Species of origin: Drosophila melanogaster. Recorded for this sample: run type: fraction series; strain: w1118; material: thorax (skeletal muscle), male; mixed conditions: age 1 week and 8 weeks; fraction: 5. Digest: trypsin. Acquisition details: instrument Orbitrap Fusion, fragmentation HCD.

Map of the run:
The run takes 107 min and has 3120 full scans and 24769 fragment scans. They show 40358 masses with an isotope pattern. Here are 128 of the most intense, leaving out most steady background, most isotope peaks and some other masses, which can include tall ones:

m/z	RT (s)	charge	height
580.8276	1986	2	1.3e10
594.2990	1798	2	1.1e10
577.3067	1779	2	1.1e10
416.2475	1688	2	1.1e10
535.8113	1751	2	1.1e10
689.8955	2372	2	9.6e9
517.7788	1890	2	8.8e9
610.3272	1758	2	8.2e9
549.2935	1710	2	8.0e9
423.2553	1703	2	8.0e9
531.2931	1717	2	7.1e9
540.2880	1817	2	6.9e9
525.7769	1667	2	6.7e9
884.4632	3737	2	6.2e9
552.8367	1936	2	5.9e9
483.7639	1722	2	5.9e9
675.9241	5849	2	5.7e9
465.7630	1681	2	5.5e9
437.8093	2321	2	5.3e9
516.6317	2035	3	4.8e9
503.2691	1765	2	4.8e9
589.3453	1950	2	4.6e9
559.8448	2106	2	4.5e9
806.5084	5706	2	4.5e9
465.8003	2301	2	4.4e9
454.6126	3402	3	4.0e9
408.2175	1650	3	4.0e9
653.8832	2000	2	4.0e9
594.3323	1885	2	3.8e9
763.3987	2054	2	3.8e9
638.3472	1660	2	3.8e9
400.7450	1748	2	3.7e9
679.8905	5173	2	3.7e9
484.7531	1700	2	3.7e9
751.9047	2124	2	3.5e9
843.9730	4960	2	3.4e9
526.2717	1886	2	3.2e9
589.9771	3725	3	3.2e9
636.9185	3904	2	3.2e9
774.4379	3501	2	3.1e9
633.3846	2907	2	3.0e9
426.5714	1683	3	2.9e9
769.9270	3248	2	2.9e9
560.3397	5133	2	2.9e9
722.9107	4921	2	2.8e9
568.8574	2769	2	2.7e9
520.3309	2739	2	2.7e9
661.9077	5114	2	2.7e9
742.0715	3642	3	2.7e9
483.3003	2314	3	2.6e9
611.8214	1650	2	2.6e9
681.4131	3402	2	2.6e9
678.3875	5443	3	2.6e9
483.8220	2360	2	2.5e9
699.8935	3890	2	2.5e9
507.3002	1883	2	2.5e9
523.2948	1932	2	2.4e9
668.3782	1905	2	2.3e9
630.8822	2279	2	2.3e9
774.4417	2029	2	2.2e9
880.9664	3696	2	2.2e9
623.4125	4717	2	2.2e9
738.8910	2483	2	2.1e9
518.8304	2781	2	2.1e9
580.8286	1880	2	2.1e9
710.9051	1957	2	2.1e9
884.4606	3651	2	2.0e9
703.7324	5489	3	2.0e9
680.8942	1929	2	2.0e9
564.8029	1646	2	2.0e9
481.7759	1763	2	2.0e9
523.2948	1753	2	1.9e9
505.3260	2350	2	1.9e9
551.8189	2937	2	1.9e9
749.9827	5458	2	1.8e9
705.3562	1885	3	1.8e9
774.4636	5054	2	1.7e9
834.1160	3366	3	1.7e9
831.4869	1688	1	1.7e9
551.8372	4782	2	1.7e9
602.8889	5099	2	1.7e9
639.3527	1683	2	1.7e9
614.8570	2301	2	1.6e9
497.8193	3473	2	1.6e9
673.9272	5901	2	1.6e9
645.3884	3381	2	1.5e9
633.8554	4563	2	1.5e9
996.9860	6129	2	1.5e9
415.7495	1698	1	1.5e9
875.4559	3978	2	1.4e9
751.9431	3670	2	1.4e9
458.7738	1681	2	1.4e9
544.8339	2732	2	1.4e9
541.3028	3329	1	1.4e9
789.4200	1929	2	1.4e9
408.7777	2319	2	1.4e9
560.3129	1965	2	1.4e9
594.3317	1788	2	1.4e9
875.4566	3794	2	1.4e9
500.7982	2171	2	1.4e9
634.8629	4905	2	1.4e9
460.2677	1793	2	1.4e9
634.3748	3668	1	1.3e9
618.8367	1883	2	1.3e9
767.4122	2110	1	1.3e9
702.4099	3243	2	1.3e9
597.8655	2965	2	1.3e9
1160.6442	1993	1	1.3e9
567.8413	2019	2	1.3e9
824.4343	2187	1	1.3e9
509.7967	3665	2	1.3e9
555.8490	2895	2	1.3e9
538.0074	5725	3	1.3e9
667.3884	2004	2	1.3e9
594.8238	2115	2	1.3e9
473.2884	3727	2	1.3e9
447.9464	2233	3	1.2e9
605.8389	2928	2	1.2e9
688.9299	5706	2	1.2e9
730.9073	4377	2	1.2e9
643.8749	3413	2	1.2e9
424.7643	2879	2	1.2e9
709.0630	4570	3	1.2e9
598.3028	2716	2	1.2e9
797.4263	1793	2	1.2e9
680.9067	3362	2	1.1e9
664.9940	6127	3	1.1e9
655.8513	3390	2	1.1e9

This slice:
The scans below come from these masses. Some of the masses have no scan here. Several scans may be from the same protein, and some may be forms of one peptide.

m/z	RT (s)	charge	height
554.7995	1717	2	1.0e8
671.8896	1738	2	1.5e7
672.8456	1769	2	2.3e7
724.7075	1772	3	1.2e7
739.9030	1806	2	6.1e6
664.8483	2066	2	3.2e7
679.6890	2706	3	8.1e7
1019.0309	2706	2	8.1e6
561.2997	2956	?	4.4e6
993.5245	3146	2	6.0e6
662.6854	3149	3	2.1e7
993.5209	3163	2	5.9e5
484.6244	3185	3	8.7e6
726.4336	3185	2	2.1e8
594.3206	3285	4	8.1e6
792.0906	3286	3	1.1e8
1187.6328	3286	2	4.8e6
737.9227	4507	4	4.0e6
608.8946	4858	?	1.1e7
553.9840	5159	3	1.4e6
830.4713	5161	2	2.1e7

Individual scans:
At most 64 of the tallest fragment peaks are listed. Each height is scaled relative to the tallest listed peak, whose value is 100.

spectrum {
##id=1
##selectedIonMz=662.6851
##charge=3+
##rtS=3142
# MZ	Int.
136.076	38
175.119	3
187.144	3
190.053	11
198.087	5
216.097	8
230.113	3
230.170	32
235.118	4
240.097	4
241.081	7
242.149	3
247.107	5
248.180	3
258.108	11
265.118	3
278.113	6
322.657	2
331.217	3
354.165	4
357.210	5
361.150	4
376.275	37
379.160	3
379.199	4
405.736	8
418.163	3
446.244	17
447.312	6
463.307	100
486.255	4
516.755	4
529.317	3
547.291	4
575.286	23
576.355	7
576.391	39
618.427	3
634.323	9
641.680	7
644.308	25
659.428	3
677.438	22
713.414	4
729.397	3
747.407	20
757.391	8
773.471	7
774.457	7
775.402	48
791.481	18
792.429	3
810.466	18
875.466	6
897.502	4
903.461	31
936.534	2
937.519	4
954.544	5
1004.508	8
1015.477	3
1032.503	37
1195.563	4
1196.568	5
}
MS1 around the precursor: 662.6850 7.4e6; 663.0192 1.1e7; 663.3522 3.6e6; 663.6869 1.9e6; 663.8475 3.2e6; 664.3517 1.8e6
Call: [+229.1629]-TDESIQEYNTLSK[+229.1629], probability 0.99
Protein: Muscle-specific protein 300 kDa (Msp300, M9MRD1)
Assigned peaks: 376.275 -> y1, 463.307 -> y2, 576.391 -> y3, 677.438 -> y4, 791.481 -> y5, 954.544 -> y6, 331.217 -> b1, 446.244 -> b2, 575.286 -> b3, 775.402 -> b5, 903.461 -> b6, 1032.503 -> b7, 1195.563 -> b8, 659.428 -> y4-H2O, 773.471 -> y5-H2O, 774.457 -> y5-NH3, 936.534 -> y6-H2O, 937.519 -> y6-NH3, 644.308 -> b4-H2O, 757.391 -> b5-H2O, 1015.477 -> b7-NH3, 547.291 -> a3, 747.407 -> a5, 875.466 -> a6, 1004.508 -> a7, 198.087 -> internal-NT-H2O, 216.097 -> internal-NT, 230.113 -> internal-QE-CO, 240.097 -> internal-QE-H2O, 242.149 -> internal-IQ, 258.108 -> internal-QE, 278.113 -> internal-YN, 361.150 -> internal-YNT-H2O, 379.160 -> internal-YNT, 136.076 -> imm(Y), 230.170 -> intact tag, 1196.568 -> b8 isotope

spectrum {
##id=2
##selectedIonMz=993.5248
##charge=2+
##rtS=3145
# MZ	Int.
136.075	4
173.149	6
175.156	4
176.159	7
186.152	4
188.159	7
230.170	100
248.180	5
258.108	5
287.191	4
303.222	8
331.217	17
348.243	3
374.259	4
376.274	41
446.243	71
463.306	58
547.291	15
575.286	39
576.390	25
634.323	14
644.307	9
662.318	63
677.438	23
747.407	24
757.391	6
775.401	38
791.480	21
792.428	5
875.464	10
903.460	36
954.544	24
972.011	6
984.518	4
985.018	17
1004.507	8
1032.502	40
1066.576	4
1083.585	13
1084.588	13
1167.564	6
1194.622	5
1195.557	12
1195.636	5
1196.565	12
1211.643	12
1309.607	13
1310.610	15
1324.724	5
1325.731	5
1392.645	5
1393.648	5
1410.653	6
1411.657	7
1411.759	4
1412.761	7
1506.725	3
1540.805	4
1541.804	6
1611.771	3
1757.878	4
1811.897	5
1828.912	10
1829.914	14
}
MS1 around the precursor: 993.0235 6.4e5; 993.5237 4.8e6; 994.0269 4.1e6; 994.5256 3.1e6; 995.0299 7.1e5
Same neutral mass as scan 1, at another charge and at about the same time. Shared peaks include that scan's b7, b8, y1, y2, y3, y4, y5 and y6.
Call: [+229.1629]-TDESIQEYNTLSK[+229.1629], probability 0.99
Protein: Muscle-specific protein 300 kDa (Msp300, M9MRD1)
Assigned peaks: 376.274 -> y1, 463.306 -> y2, 576.390 -> y3, 677.438 -> y4, 791.480 -> y5, 954.544 -> y6, 1083.585 -> y7, 1211.643 -> y8, 1324.724 -> y9, 1411.759 -> y10, 1540.805 -> y11, 331.217 -> b1, 446.243 -> b2, 575.286 -> b3, 662.318 -> b4, 775.401 -> b5, 903.460 -> b6, 1032.502 -> b7, 1195.557 -> b8, 1309.607 -> b9, 1410.653 -> b10, 1194.622 -> y8-NH3, 644.307 -> b4-H2O, 757.391 -> b5-H2O, 1392.645 -> b10-H2O, 1506.725 -> b11-NH3, 303.222 -> a1, 547.291 -> a3, 634.323 -> a4, 747.407 -> a5, 875.464 -> a6, 1004.507 -> a7, 1167.564 -> a8, 984.518 -> prec-H2O++, 985.018 -> prec-NH3++, 258.108 -> internal-QE, 136.075 -> imm(Y), 230.170 -> intact tag, 1084.588 -> y7 isotope, 1196.565 -> b8 isotope, 1310.610 -> b9 isotope, 1325.731 -> y9 isotope, 1393.648 -> b10-H2O isotope, 1411.657 -> b10 isotope, 1541.804 -> y11 isotope

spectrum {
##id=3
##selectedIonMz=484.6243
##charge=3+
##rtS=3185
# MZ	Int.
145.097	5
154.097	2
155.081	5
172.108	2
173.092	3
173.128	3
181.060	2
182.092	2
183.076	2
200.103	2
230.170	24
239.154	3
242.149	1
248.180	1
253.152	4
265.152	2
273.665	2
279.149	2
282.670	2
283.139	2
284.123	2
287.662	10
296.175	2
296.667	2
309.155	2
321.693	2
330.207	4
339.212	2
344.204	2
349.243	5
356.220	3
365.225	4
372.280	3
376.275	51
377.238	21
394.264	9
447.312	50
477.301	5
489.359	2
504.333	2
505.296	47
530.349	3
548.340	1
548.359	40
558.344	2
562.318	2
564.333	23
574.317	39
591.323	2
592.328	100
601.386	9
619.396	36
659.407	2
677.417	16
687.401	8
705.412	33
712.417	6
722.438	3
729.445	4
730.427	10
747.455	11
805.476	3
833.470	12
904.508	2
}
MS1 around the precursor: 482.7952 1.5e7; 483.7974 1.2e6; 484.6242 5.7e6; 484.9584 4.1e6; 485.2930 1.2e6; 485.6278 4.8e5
Call: [+229.1629]-FQSIQATAK[+229.1629], probability 0.99
Protein: Muscle-specific protein 300 kDa (Msp300, M9MRD1)
Assigned peaks: 376.275 -> y1, 447.312 -> y2, 548.359 -> y3, 619.396 -> y4, 747.455 -> y5, 377.238 -> b1, 505.296 -> b2, 592.328 -> b3, 705.412 -> b4, 833.470 -> b5, 904.508 -> b6, 530.349 -> y3-H2O, 601.386 -> y4-H2O, 729.445 -> y5-H2O, 730.427 -> y5-NH3, 365.225 -> y5-H2O++, 574.317 -> b3-H2O, 687.401 -> b4-H2O, 349.243 -> a1, 477.301 -> a2, 564.333 -> a3, 677.417 -> a4, 805.476 -> a5, 145.097 -> internal-AT-CO, 155.081 -> internal-AT-H2O, 172.108 -> internal-QA-CO, 173.092 -> internal-AT, 200.103 -> internal-QA, 242.149 -> internal-IQ, 230.170 -> intact tag

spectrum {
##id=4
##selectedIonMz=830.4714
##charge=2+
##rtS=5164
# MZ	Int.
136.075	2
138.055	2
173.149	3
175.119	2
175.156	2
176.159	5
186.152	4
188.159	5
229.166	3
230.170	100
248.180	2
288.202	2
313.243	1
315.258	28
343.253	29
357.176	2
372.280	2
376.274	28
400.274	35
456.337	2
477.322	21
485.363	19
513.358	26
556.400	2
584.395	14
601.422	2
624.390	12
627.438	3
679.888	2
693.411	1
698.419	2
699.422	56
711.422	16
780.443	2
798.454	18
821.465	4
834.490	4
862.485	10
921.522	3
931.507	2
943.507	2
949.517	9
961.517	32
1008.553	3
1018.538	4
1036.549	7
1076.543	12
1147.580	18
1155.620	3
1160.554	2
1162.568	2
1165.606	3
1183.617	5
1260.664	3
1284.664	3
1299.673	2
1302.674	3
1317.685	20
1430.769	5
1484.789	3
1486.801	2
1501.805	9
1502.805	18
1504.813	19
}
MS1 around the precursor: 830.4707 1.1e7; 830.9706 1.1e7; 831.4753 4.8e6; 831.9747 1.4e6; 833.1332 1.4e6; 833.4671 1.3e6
Call: [+229.1629]-IGIADYSSFTK[+229.1629], probability 0.99
Protein: FI22513p1 (Pdpr, Q9W4K8)
Assigned peaks: 376.274 -> y1, 477.322 -> y2, 624.390 -> y3, 711.422 -> y4, 798.454 -> y5, 961.517 -> y6, 1076.543 -> y7, 1147.580 -> y8, 1260.664 -> y9, 1317.685 -> y10, 343.253 -> b1, 400.274 -> b2, 513.358 -> b3, 584.395 -> b4, 699.422 -> b5, 862.485 -> b6, 949.517 -> b7, 1036.549 -> b8, 1183.617 -> b9, 1284.664 -> b10, 693.411 -> y4-H2O, 780.443 -> y5-H2O, 943.507 -> y6-H2O, 1299.673 -> y10-H2O, 931.507 -> b7-H2O, 1018.538 -> b8-H2O, 1165.606 -> b9-H2O, 315.258 -> a1, 372.280 -> a2, 485.363 -> a3, 556.400 -> a4, 834.490 -> a6, 921.522 -> a7, 1008.553 -> a8, 1155.620 -> a9, 821.465 -> prec-H2O++, 357.176 -> internal-GIAD, 136.075 -> imm(Y), 230.170 -> intact tag

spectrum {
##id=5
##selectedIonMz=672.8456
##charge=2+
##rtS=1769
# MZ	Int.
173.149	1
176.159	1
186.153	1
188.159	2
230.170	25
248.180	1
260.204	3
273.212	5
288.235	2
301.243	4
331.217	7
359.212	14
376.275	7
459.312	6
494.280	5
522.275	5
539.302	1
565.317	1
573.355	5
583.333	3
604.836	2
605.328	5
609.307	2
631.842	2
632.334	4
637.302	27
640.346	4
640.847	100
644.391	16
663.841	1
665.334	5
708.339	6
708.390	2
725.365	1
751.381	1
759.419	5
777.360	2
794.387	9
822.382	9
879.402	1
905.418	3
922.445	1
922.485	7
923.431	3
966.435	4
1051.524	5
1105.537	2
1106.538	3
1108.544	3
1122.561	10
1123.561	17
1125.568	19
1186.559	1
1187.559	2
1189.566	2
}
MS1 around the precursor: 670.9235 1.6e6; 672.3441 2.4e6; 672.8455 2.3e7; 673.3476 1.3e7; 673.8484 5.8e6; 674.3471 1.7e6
Call: [+229.1629]-EYDANM[+15.9949]K[+229.1629], probability 0.99
Protein: Muscle-specific protein 300 kDa (Msp300, M9MRD1)
Assigned peaks: 376.275 -> y1, 708.390 -> y4, 359.212 -> b1, 522.275 -> b2, 637.302 -> b3, 708.339 -> b4, 822.382 -> b5, 459.312 -> y2-CH4SO, 573.355 -> y3-CH4SO, 644.391 -> y4-CH4SO, 759.419 -> y5-CH4SO, 922.485 -> y6-CH4SO, 905.418 -> b6-CH4SO, 331.217 -> a1, 494.280 -> a2, 609.307 -> a3, 794.387 -> a5, 640.847 -> prec-CH4SO++, 663.841 -> prec-H2O++, 230.170 -> intact tag

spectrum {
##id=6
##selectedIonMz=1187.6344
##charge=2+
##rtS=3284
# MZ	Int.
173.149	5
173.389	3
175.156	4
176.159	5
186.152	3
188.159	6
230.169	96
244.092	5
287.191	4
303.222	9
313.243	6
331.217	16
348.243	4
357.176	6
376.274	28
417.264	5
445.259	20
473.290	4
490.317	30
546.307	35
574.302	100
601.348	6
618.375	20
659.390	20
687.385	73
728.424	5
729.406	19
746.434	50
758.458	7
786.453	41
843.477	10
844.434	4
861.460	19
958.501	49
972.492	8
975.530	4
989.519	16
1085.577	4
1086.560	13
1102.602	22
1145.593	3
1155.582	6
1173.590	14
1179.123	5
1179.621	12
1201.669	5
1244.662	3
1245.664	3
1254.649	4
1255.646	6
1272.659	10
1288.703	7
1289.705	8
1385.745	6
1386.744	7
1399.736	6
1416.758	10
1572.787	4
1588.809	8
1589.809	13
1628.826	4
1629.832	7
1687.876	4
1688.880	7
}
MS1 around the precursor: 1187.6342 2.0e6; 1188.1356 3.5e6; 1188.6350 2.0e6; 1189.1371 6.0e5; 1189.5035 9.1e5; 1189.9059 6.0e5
Call: [+229.1629]-TNEIVGDQSVLQDQQNK[+229.1629], probability 0.99
Protein: Muscle-specific protein 300 kDa (Msp300, M9MRD1)
Assigned peaks: 376.274 -> y1, 490.317 -> y2, 618.375 -> y3, 746.434 -> y4, 861.460 -> y5, 989.519 -> y6, 1102.602 -> y7, 1201.669 -> y8, 1288.703 -> y9, 1416.758 -> y10, 1588.809 -> y12, 1687.876 -> y13, 844.434 -> y13++, 331.217 -> b1, 445.259 -> b2, 574.302 -> b3, 687.385 -> b4, 786.453 -> b5, 843.477 -> b6, 958.501 -> b7, 1086.560 -> b8, 1173.590 -> b9, 1272.659 -> b10, 1385.745 -> b11, 1628.826 -> b13, 473.290 -> y2-NH3, 728.424 -> y4-H2O, 729.406 -> y4-NH3, 972.492 -> y6-NH3, 1085.577 -> y7-NH3, 1399.736 -> y10-NH3, 1155.582 -> b9-H2O, 1254.649 -> b10-H2O, 303.222 -> a1, 417.264 -> a2, 546.307 -> a3, 659.390 -> a4, 758.458 -> a5, 1145.593 -> a9, 1244.662 -> a10, 1179.123 -> prec-NH3++, 244.092 -> internal-NE, 357.176 -> internal-NEI, 230.169 -> intact tag, 1179.621 -> prec-NH3++ isotope, 1245.664 -> a10 isotope, 1255.646 -> b10-H2O isotope, 1289.705 -> y9 isotope, 1386.744 -> b11 isotope, 1589.809 -> y12 isotope, 1629.832 -> b13 isotope, 1688.880 -> y13 isotope

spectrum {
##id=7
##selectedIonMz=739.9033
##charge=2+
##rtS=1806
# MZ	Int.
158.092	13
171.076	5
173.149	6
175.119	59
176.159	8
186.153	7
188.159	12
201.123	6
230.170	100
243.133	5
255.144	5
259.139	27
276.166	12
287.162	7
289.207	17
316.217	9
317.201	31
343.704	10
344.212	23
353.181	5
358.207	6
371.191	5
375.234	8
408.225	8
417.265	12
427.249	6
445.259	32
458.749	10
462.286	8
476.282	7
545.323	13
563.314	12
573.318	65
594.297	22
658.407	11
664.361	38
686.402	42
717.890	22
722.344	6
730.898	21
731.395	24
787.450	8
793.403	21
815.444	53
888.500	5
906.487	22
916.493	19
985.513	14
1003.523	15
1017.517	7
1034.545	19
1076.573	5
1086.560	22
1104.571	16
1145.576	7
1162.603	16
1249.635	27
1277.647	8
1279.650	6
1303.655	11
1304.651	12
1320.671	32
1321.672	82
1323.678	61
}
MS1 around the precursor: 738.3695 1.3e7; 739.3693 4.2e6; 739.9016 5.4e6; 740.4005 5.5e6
Call: [+229.1629]-SQQLETSTVTR, probability 0.99
Protein: Muscle-specific protein 300 kDa (Msp300, M9MRD1)
Assigned peaks: 175.119 -> y1, 276.166 -> y2, 375.234 -> y3, 476.282 -> y4, 563.314 -> y5, 664.361 -> y6, 793.403 -> y7, 906.487 -> y8, 1034.545 -> y9, 1162.603 -> y10, 317.201 -> b1, 445.259 -> b2, 573.318 -> b3, 686.402 -> b4, 815.444 -> b5, 916.493 -> b6, 1003.523 -> b7, 1104.571 -> b8, 158.092 -> y1-NH3, 259.139 -> y2-NH3, 358.207 -> y3-NH3, 1017.517 -> y9-NH3, 1145.576 -> y10-NH3, 427.249 -> b2-H2O, 985.513 -> b7-H2O, 1086.560 -> b8-H2O, 289.207 -> a1, 417.265 -> a2, 545.323 -> a3, 658.407 -> a4, 787.450 -> a5, 888.500 -> a6, 1076.573 -> a8, 730.898 -> prec-H2O++, 731.395 -> prec-NH3++, 201.123 -> internal-TV, 243.133 -> internal-LE, 353.181 -> internal-QLE-H2O, 371.191 -> internal-QLE, 230.170 -> intact tag

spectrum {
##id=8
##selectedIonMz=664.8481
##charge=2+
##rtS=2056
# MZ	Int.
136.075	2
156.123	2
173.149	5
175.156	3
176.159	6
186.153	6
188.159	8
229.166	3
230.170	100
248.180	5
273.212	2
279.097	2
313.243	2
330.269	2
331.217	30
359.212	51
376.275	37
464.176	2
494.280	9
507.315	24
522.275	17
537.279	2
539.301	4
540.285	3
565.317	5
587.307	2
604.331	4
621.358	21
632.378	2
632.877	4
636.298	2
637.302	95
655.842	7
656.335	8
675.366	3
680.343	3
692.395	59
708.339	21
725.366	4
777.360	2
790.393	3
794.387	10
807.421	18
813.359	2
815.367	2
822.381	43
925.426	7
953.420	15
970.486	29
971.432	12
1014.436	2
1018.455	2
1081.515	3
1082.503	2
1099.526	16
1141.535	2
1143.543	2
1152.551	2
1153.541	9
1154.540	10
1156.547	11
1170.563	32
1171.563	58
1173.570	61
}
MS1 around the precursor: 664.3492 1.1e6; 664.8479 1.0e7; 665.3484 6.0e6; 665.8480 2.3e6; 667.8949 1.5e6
Against scan 5, the neutral mass is about 15.99 Da lighter. Recurring here: scan 5's b1, b2, b3, b4, b5 and y1. Shifted by that mass: scan 5's y4 to 692.395.
Call: [+229.1629]-EYDANMK[+229.1629], probability 0.99
Protein: Muscle-specific protein 300 kDa (Msp300, M9MRD1)
Assigned peaks: 376.275 -> y1, 507.315 -> y2, 621.358 -> y3, 692.395 -> y4, 807.421 -> y5, 970.486 -> y6, 359.212 -> b1, 522.275 -> b2, 637.302 -> b3, 708.339 -> b4, 822.381 -> b5, 953.420 -> b6, 604.331 -> y3-NH3, 675.366 -> y4-NH3, 790.393 -> y5-NH3, 331.217 -> a1, 494.280 -> a2, 680.343 -> a4, 794.387 -> a5, 925.426 -> a6, 655.842 -> prec-H2O++, 656.335 -> prec-NH3++, 279.097 -> internal-YD, 464.176 -> internal-YDAN, 136.075 -> imm(Y), 230.170 -> intact tag

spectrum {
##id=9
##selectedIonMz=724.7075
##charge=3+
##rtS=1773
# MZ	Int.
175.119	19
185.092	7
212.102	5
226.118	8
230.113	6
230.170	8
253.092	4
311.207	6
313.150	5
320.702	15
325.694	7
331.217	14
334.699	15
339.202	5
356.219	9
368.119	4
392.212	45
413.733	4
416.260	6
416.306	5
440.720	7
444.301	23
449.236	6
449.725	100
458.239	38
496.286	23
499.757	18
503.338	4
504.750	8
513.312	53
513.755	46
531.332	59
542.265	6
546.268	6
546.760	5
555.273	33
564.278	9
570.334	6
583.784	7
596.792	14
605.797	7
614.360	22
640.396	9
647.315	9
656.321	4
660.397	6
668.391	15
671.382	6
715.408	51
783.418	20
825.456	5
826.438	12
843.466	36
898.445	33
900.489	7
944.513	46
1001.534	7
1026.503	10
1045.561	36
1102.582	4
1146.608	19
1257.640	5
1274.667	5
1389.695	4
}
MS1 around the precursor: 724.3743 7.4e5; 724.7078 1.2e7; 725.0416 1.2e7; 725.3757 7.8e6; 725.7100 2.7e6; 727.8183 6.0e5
Call: [+229.1629]-TISHDDQTTTQTTPGAIR, probability 0.99
Protein: Rho GTPase activating protein at 1A, isoform E (RhoGAP1A, X2JC00)
Assigned peaks: 175.119 -> y1, 416.260 -> y4, 513.312 -> y5, 614.360 -> y6, 715.408 -> y7, 843.466 -> y8, 944.513 -> y9, 1045.561 -> y10, 1146.608 -> y11, 1274.667 -> y12, 1389.695 -> y13, 331.217 -> b1, 444.301 -> b2, 531.332 -> b3, 668.391 -> b4, 334.699 -> b4++, 783.418 -> b5, 392.212 -> b5++, 898.445 -> b6, 449.725 -> b6++, 1026.503 -> b7, 513.755 -> b7++, 564.278 -> b8++, 496.286 -> y5-NH3, 825.456 -> y8-H2O, 826.438 -> y8-NH3, 1257.640 -> y12-NH3, 325.694 -> b4-H2O++, 440.720 -> b6-H2O++, 504.750 -> b7-H2O++, 555.273 -> b8-H2O++, 605.797 -> b9-H2O++, 656.321 -> b10-H2O++, 416.306 -> a2, 503.338 -> a3, 640.396 -> a4, 212.102 -> internal-QT-H2O, 226.118 -> internal-PGA, 230.113 -> internal-QT, 253.092 -> internal-HD, 339.202 -> internal-PGAI, 368.119 -> internal-HDD, 230.170 -> intact tag

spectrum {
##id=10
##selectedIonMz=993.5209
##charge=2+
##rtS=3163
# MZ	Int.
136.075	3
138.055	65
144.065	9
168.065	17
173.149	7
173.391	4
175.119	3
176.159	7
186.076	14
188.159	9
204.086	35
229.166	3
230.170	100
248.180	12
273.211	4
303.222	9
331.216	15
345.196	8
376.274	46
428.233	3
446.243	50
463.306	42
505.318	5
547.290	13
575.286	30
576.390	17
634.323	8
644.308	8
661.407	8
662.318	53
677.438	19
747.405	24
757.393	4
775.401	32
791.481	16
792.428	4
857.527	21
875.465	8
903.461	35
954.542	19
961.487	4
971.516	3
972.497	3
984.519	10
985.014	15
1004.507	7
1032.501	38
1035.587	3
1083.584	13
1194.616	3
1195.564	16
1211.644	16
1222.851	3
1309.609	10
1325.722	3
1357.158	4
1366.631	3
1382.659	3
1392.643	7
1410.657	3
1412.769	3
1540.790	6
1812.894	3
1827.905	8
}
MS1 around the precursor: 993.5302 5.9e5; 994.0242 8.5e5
The same neutral mass as scan 1, at another charge and at about the same time. Shared peaks include that scan's b7, b8, y1, y2, y3, y4, y5 and y6.
Call: [+229.1629]-TDESIQEYNTLSK[+229.1629], probability 0.99
Protein: Muscle-specific protein 300 kDa (Msp300, M9MRD1)
Assigned peaks: 376.274 -> y1, 463.306 -> y2, 576.390 -> y3, 677.438 -> y4, 791.481 -> y5, 954.542 -> y6, 1083.584 -> y7, 1211.644 -> y8, 1540.790 -> y11, 331.216 -> b1, 446.243 -> b2, 575.286 -> b3, 662.318 -> b4, 775.401 -> b5, 903.461 -> b6, 1032.501 -> b7, 1195.564 -> b8, 1309.609 -> b9, 1410.657 -> b10, 1194.616 -> y8-NH3, 428.233 -> b2-H2O, 644.308 -> b4-H2O, 757.393 -> b5-H2O, 1392.643 -> b10-H2O, 303.222 -> a1, 547.290 -> a3, 634.323 -> a4, 747.405 -> a5, 875.465 -> a6, 1004.507 -> a7, 1382.659 -> a10, 984.519 -> prec-H2O++, 985.014 -> prec-NH3++, 136.075 -> imm(Y), 230.170 -> intact tag

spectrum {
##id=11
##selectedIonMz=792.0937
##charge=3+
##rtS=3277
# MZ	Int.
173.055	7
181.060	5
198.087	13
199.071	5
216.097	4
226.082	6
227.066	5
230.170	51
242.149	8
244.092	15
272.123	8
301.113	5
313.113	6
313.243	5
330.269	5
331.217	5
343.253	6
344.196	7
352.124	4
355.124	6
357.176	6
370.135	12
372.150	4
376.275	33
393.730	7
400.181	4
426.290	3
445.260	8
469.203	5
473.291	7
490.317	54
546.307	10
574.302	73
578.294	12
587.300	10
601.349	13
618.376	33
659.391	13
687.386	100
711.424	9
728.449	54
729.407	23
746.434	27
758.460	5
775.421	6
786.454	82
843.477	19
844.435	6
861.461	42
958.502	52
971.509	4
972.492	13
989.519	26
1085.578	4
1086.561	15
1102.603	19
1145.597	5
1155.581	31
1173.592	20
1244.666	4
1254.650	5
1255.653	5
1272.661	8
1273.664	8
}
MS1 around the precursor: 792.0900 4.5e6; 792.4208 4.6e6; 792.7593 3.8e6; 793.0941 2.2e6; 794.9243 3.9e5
Same neutral mass as scan 6, at another charge and at about the same time. Recurring here: scan 6's y1, y2, y3, y4, y5, y6, y7 and y13++.
Call: [+229.1629]-TNEIVGDQSVLQDQQNK[+229.1629], probability 0.99
Protein: Muscle-specific protein 300 kDa (Msp300, M9MRD1)
Assigned peaks: 376.275 -> y1, 490.317 -> y2, 618.376 -> y3, 746.434 -> y4, 861.461 -> y5, 989.519 -> y6, 1102.603 -> y7, 844.435 -> y13++, 331.217 -> b1, 445.260 -> b2, 574.302 -> b3, 687.386 -> b4, 786.454 -> b5, 843.477 -> b6, 958.502 -> b7, 1086.561 -> b8, 1173.592 -> b9, 1272.661 -> b10, 473.291 -> y2-NH3, 729.407 -> y4-NH3, 971.509 -> y6-H2O, 972.492 -> y6-NH3, 1085.578 -> y7-NH3, 1155.581 -> b9-H2O, 1254.650 -> b10-H2O, 546.307 -> a3, 659.391 -> a4, 758.460 -> a5, 1145.597 -> a9, 1244.666 -> a10, 173.055 -> internal-GD, 198.087 -> internal-QS-H2O, 216.097 -> internal-QS, 226.082 -> internal-NE-H2O, 242.149 -> internal-LQ, 244.092 -> internal-NE, 272.123 -> internal-VGD, 301.113 -> internal-GDQ, 357.176 -> internal-NEI, 372.150 -> internal-QDQ, 400.181 -> internal-VGDQ, 230.170 -> intact tag, 1255.653 -> b10-H2O isotope, 1273.664 -> b10 isotope

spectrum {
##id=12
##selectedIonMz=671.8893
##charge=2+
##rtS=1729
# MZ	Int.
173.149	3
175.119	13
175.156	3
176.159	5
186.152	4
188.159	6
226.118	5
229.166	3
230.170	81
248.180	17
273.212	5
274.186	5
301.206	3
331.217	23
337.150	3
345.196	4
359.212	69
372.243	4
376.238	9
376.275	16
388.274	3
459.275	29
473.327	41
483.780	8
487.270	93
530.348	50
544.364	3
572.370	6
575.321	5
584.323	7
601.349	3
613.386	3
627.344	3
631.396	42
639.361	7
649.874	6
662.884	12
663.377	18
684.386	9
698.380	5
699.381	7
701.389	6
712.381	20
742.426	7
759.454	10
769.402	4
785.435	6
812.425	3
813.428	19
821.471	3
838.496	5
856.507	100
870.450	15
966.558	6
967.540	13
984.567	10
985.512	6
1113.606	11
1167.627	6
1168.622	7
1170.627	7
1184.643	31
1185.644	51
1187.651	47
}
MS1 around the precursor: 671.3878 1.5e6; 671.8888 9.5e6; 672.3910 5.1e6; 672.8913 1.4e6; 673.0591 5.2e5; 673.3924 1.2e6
Call: [+229.1629]-EQPQTGPK[+229.1629], probability 0.99
Protein: Muscle-specific protein 300 kDa (Msp300, M9MRD1)
Assigned peaks: 376.275 -> y1, 473.327 -> y2, 530.348 -> y3, 631.396 -> y4, 759.454 -> y5, 856.507 -> y6, 984.567 -> y7, 359.212 -> b1, 487.270 -> b2, 584.323 -> b3, 712.381 -> b4, 813.428 -> b5, 870.450 -> b6, 613.386 -> y4-H2O, 742.426 -> y5-NH3, 838.496 -> y6-H2O, 966.558 -> y7-H2O, 967.540 -> y7-NH3, 483.780 -> y7-H2O++, 331.217 -> a1, 459.275 -> a2, 684.386 -> a4, 785.435 -> a5, 662.884 -> prec-H2O++, 663.377 -> prec-NH3++, 226.118 -> internal-QP, 230.170 -> intact tag

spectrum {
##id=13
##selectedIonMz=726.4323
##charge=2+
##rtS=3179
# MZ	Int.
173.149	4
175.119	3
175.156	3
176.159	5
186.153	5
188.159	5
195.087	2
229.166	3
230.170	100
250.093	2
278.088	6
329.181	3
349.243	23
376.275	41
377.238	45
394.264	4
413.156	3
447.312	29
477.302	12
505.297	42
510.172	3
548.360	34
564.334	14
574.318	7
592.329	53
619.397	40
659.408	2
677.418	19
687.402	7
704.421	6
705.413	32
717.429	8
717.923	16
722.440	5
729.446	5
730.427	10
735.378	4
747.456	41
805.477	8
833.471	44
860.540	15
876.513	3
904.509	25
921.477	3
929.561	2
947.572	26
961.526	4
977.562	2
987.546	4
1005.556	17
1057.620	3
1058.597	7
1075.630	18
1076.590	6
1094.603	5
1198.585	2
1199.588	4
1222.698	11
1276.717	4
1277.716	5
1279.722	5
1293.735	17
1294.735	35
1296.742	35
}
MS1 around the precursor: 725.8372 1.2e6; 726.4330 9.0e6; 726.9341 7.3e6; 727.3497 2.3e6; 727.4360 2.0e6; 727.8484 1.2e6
Same neutral mass as scan 3, at another charge and at about the same time. Shared peaks include scan 3's b4, b5, b6, y1, y2, y3, y4 and y5.
Call: [+229.1629]-FQSIQATAK[+229.1629], probability 0.99
Protein: Muscle-specific protein 300 kDa (Msp300, M9MRD1)
Assigned peaks: 376.275 -> y1, 447.312 -> y2, 548.360 -> y3, 619.397 -> y4, 747.456 -> y5, 860.540 -> y6, 947.572 -> y7, 1075.630 -> y8, 377.238 -> b1, 505.297 -> b2, 592.329 -> b3, 705.413 -> b4, 833.471 -> b5, 904.509 -> b6, 1005.556 -> b7, 1076.590 -> b8, 729.446 -> y5-H2O, 730.427 -> y5-NH3, 929.561 -> y7-H2O, 1057.620 -> y8-H2O, 574.318 -> b3-H2O, 687.402 -> b4-H2O, 987.546 -> b7-H2O, 349.243 -> a1, 477.302 -> a2, 564.334 -> a3, 677.418 -> a4, 805.477 -> a5, 876.513 -> a6, 977.562 -> a7, 717.429 -> prec-H2O++, 717.923 -> prec-NH3++, 329.181 -> internal-QSI, 230.170 -> intact tag

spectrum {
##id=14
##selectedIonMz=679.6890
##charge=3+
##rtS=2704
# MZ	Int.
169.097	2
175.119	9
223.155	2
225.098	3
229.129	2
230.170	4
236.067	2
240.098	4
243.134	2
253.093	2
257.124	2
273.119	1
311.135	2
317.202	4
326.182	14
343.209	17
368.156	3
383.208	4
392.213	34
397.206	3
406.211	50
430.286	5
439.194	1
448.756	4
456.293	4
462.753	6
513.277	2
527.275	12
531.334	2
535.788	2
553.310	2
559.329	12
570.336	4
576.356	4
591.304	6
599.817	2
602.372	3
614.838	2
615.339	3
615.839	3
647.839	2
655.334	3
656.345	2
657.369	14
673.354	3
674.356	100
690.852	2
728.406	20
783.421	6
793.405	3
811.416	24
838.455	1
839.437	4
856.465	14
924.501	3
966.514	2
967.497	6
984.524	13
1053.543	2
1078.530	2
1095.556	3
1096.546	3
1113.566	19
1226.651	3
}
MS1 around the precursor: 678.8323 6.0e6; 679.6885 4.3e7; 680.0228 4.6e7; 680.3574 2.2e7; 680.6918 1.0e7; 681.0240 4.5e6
Call: [+229.1629]-SLEDHIEQQASNIPAR, probability 0.99
Protein: Muscle-specific protein 300 kDa (Msp300, M9MRD1)
Assigned peaks: 175.119 -> y1, 343.209 -> y3, 456.293 -> y4, 570.336 -> y5, 657.369 -> y6, 728.406 -> y7, 856.465 -> y8, 984.524 -> y9, 1113.566 -> y10, 1226.651 -> y11, 317.202 -> b1, 430.286 -> b2, 559.329 -> b3, 674.356 -> b4, 811.416 -> b5, 406.211 -> b5++, 924.501 -> b6, 462.753 -> b6++, 1053.543 -> b7, 527.275 -> b7++, 591.304 -> b8++, 655.334 -> b9++, 690.852 -> b10++, 229.129 -> y2-NH3, 326.182 -> y3-NH3, 553.310 -> y5-NH3, 838.455 -> y8-H2O, 839.437 -> y8-NH3, 966.514 -> y9-H2O, 967.497 -> y9-NH3, 1095.556 -> y10-H2O, 1096.546 -> y10-NH3, 673.354 -> y12-H2O++, 656.345 -> b4-H2O, 793.405 -> b5-H2O, 397.206 -> b5-H2O++, 531.334 -> a3, 783.421 -> a5, 169.097 -> internal-PA, 225.098 -> internal-DH-CO, 243.134 -> internal-LE, 253.093 -> internal-DH, 257.124 -> internal-QQ, 273.119 -> internal-ASN, 230.170 -> intact tag

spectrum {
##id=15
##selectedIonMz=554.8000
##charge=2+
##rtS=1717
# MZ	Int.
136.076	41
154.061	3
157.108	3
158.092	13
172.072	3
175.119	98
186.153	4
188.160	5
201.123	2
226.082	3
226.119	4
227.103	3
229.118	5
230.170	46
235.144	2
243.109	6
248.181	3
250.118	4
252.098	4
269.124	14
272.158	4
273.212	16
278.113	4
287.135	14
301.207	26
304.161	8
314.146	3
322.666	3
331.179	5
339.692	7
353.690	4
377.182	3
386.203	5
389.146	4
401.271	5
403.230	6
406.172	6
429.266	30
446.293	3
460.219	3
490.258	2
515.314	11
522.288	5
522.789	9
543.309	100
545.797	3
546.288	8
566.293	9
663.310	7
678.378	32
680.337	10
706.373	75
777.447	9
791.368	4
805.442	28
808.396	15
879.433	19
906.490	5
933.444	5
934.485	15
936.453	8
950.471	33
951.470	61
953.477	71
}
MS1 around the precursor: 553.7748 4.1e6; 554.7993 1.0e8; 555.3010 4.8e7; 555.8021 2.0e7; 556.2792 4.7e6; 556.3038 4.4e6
Call: [+229.1629]-AQNYVER, probability 0.99
Protein: Muscle-specific protein 300 kDa (Msp300, M9MRD1)
Assigned peaks: 175.119 -> y1, 304.161 -> y2, 403.230 -> y3, 566.293 -> y4, 680.337 -> y5, 808.396 -> y6, 301.207 -> b1, 429.266 -> b2, 543.309 -> b3, 706.373 -> b4, 805.442 -> b5, 934.485 -> b6, 157.108 -> y1-H2O, 158.092 -> y1-NH3, 287.135 -> y2-NH3, 386.203 -> y3-NH3, 663.310 -> y5-NH3, 791.368 -> y6-NH3, 273.212 -> a1, 401.271 -> a2, 515.314 -> a3, 678.378 -> a4, 777.447 -> a5, 906.490 -> a6, 545.797 -> prec-H2O++, 546.288 -> prec-NH3++, 201.123 -> internal-VE-CO, 229.118 -> internal-VE, 243.109 -> internal-QN, 250.118 -> internal-NY-CO, 278.113 -> internal-NY, 377.182 -> internal-NYV, 406.172 -> internal-QNY, 136.076 -> imm(Y), 230.170 -> intact tag

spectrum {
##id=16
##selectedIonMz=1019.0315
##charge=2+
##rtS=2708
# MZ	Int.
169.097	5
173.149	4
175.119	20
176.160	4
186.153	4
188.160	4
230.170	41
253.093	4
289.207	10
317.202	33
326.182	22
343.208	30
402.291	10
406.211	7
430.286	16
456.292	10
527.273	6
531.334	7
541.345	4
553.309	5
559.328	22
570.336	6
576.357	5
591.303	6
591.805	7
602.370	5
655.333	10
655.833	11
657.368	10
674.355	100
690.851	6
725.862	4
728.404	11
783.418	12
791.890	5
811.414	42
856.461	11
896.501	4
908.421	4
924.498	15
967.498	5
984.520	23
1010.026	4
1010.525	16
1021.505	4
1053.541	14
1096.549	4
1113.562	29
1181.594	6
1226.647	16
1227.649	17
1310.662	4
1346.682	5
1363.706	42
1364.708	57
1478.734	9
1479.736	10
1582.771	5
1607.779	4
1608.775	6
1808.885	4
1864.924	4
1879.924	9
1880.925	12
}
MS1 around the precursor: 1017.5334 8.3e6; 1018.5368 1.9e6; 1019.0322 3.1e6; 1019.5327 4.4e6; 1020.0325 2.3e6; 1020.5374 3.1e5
Same neutral mass as scan 14, at another charge and at about the same time. The peaks in common include that scan's y4, y5, y6, y7, y8, y9, y10 and y11.
Call: [+229.1629]-SLEDHIEQQASNIPAR, probability 0.99
Protein: Muscle-specific protein 300 kDa (Msp300, M9MRD1)
Assigned peaks: 175.119 -> y1, 343.208 -> y3, 456.292 -> y4, 570.336 -> y5, 657.368 -> y6, 728.404 -> y7, 856.461 -> y8, 984.520 -> y9, 1113.562 -> y10, 1226.647 -> y11, 1363.706 -> y12, 1478.734 -> y13, 1607.779 -> y14, 317.202 -> b1, 430.286 -> b2, 559.328 -> b3, 674.355 -> b4, 811.414 -> b5, 924.498 -> b6, 1053.541 -> b7, 1181.594 -> b8, 591.303 -> b8++, 655.333 -> b9++, 690.851 -> b10++, 326.182 -> y3-NH3, 553.309 -> y5-NH3, 967.498 -> y9-NH3, 1346.682 -> y12-NH3, 289.207 -> a1, 402.291 -> a2, 531.334 -> a3, 783.418 -> a5, 896.501 -> a6, 1010.026 -> prec-H2O++, 1010.525 -> prec-NH3++, 169.097 -> internal-PA, 253.093 -> internal-DH, 230.170 -> intact tag, 591.805 -> b8++ isotope, 655.833 -> b9++ isotope, 1227.649 -> y11 isotope, 1364.708 -> y12 isotope, 1479.736 -> y13 isotope, 1608.775 -> y14 isotope

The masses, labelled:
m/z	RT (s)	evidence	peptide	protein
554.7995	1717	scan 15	[+229.1629]-AQNYVER	Msp300
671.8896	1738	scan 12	[+229.1629]-EQPQTGPK[+229.1629]	Msp300
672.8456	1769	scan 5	[+229.1629]-EYDANM[+15.9949]K[+229.1629]	Msp300
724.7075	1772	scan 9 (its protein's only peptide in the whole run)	[+229.1629]-TISHDDQTTTQTTPGAIR	RhoGAP1A (rests on one peptide)
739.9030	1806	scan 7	[+229.1629]-SQQLETSTVTR	Msp300
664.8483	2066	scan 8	[+229.1629]-EYDANMK[+229.1629]	Msp300
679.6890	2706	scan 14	[+229.1629]-SLEDHIEQQASNIPAR	Msp300
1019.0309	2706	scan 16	[+229.1629]-SLEDHIEQQASNIPAR	Msp300
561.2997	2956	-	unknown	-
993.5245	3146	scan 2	[+229.1629]-TDESIQEYNTLSK[+229.1629]	Msp300
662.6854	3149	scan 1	[+229.1629]-TDESIQEYNTLSK[+229.1629]	Msp300
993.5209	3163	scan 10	[+229.1629]-TDESIQEYNTLSK[+229.1629]	Msp300
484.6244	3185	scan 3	[+229.1629]-FQSIQATAK[+229.1629]	Msp300
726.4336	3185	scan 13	[+229.1629]-FQSIQATAK[+229.1629]	Msp300
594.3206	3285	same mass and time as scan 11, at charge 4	[+229.1629]-TNEIVGDQSVLQDQQNK[+229.1629]	Msp300
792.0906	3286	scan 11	[+229.1629]-TNEIVGDQSVLQDQQNK[+229.1629]	Msp300
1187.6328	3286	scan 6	[+229.1629]-TNEIVGDQSVLQDQQNK[+229.1629]	Msp300
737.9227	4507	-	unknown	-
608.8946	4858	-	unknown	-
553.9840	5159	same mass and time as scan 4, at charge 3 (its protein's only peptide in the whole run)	[+229.1629]-IGIADYSSFTK[+229.1629]	Pdpr (rests on one peptide)
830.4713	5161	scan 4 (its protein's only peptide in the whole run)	[+229.1629]-IGIADYSSFTK[+229.1629]	Pdpr (rests on one peptide)

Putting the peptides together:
- Scans 1, 2, 3, 5, 6, 7, 8, 10, 11, 12, 13, 14, 15 and 16: 8 peptides of Muscle-specific protein 300 kDa (Msp300, M9MRD1). These scans cover residues 59-69, 428-435, 3402-3414, 3666-3682, 4342-4357, 4478-4486, 4698-4704 and 5359-5365 of its 12345 residues.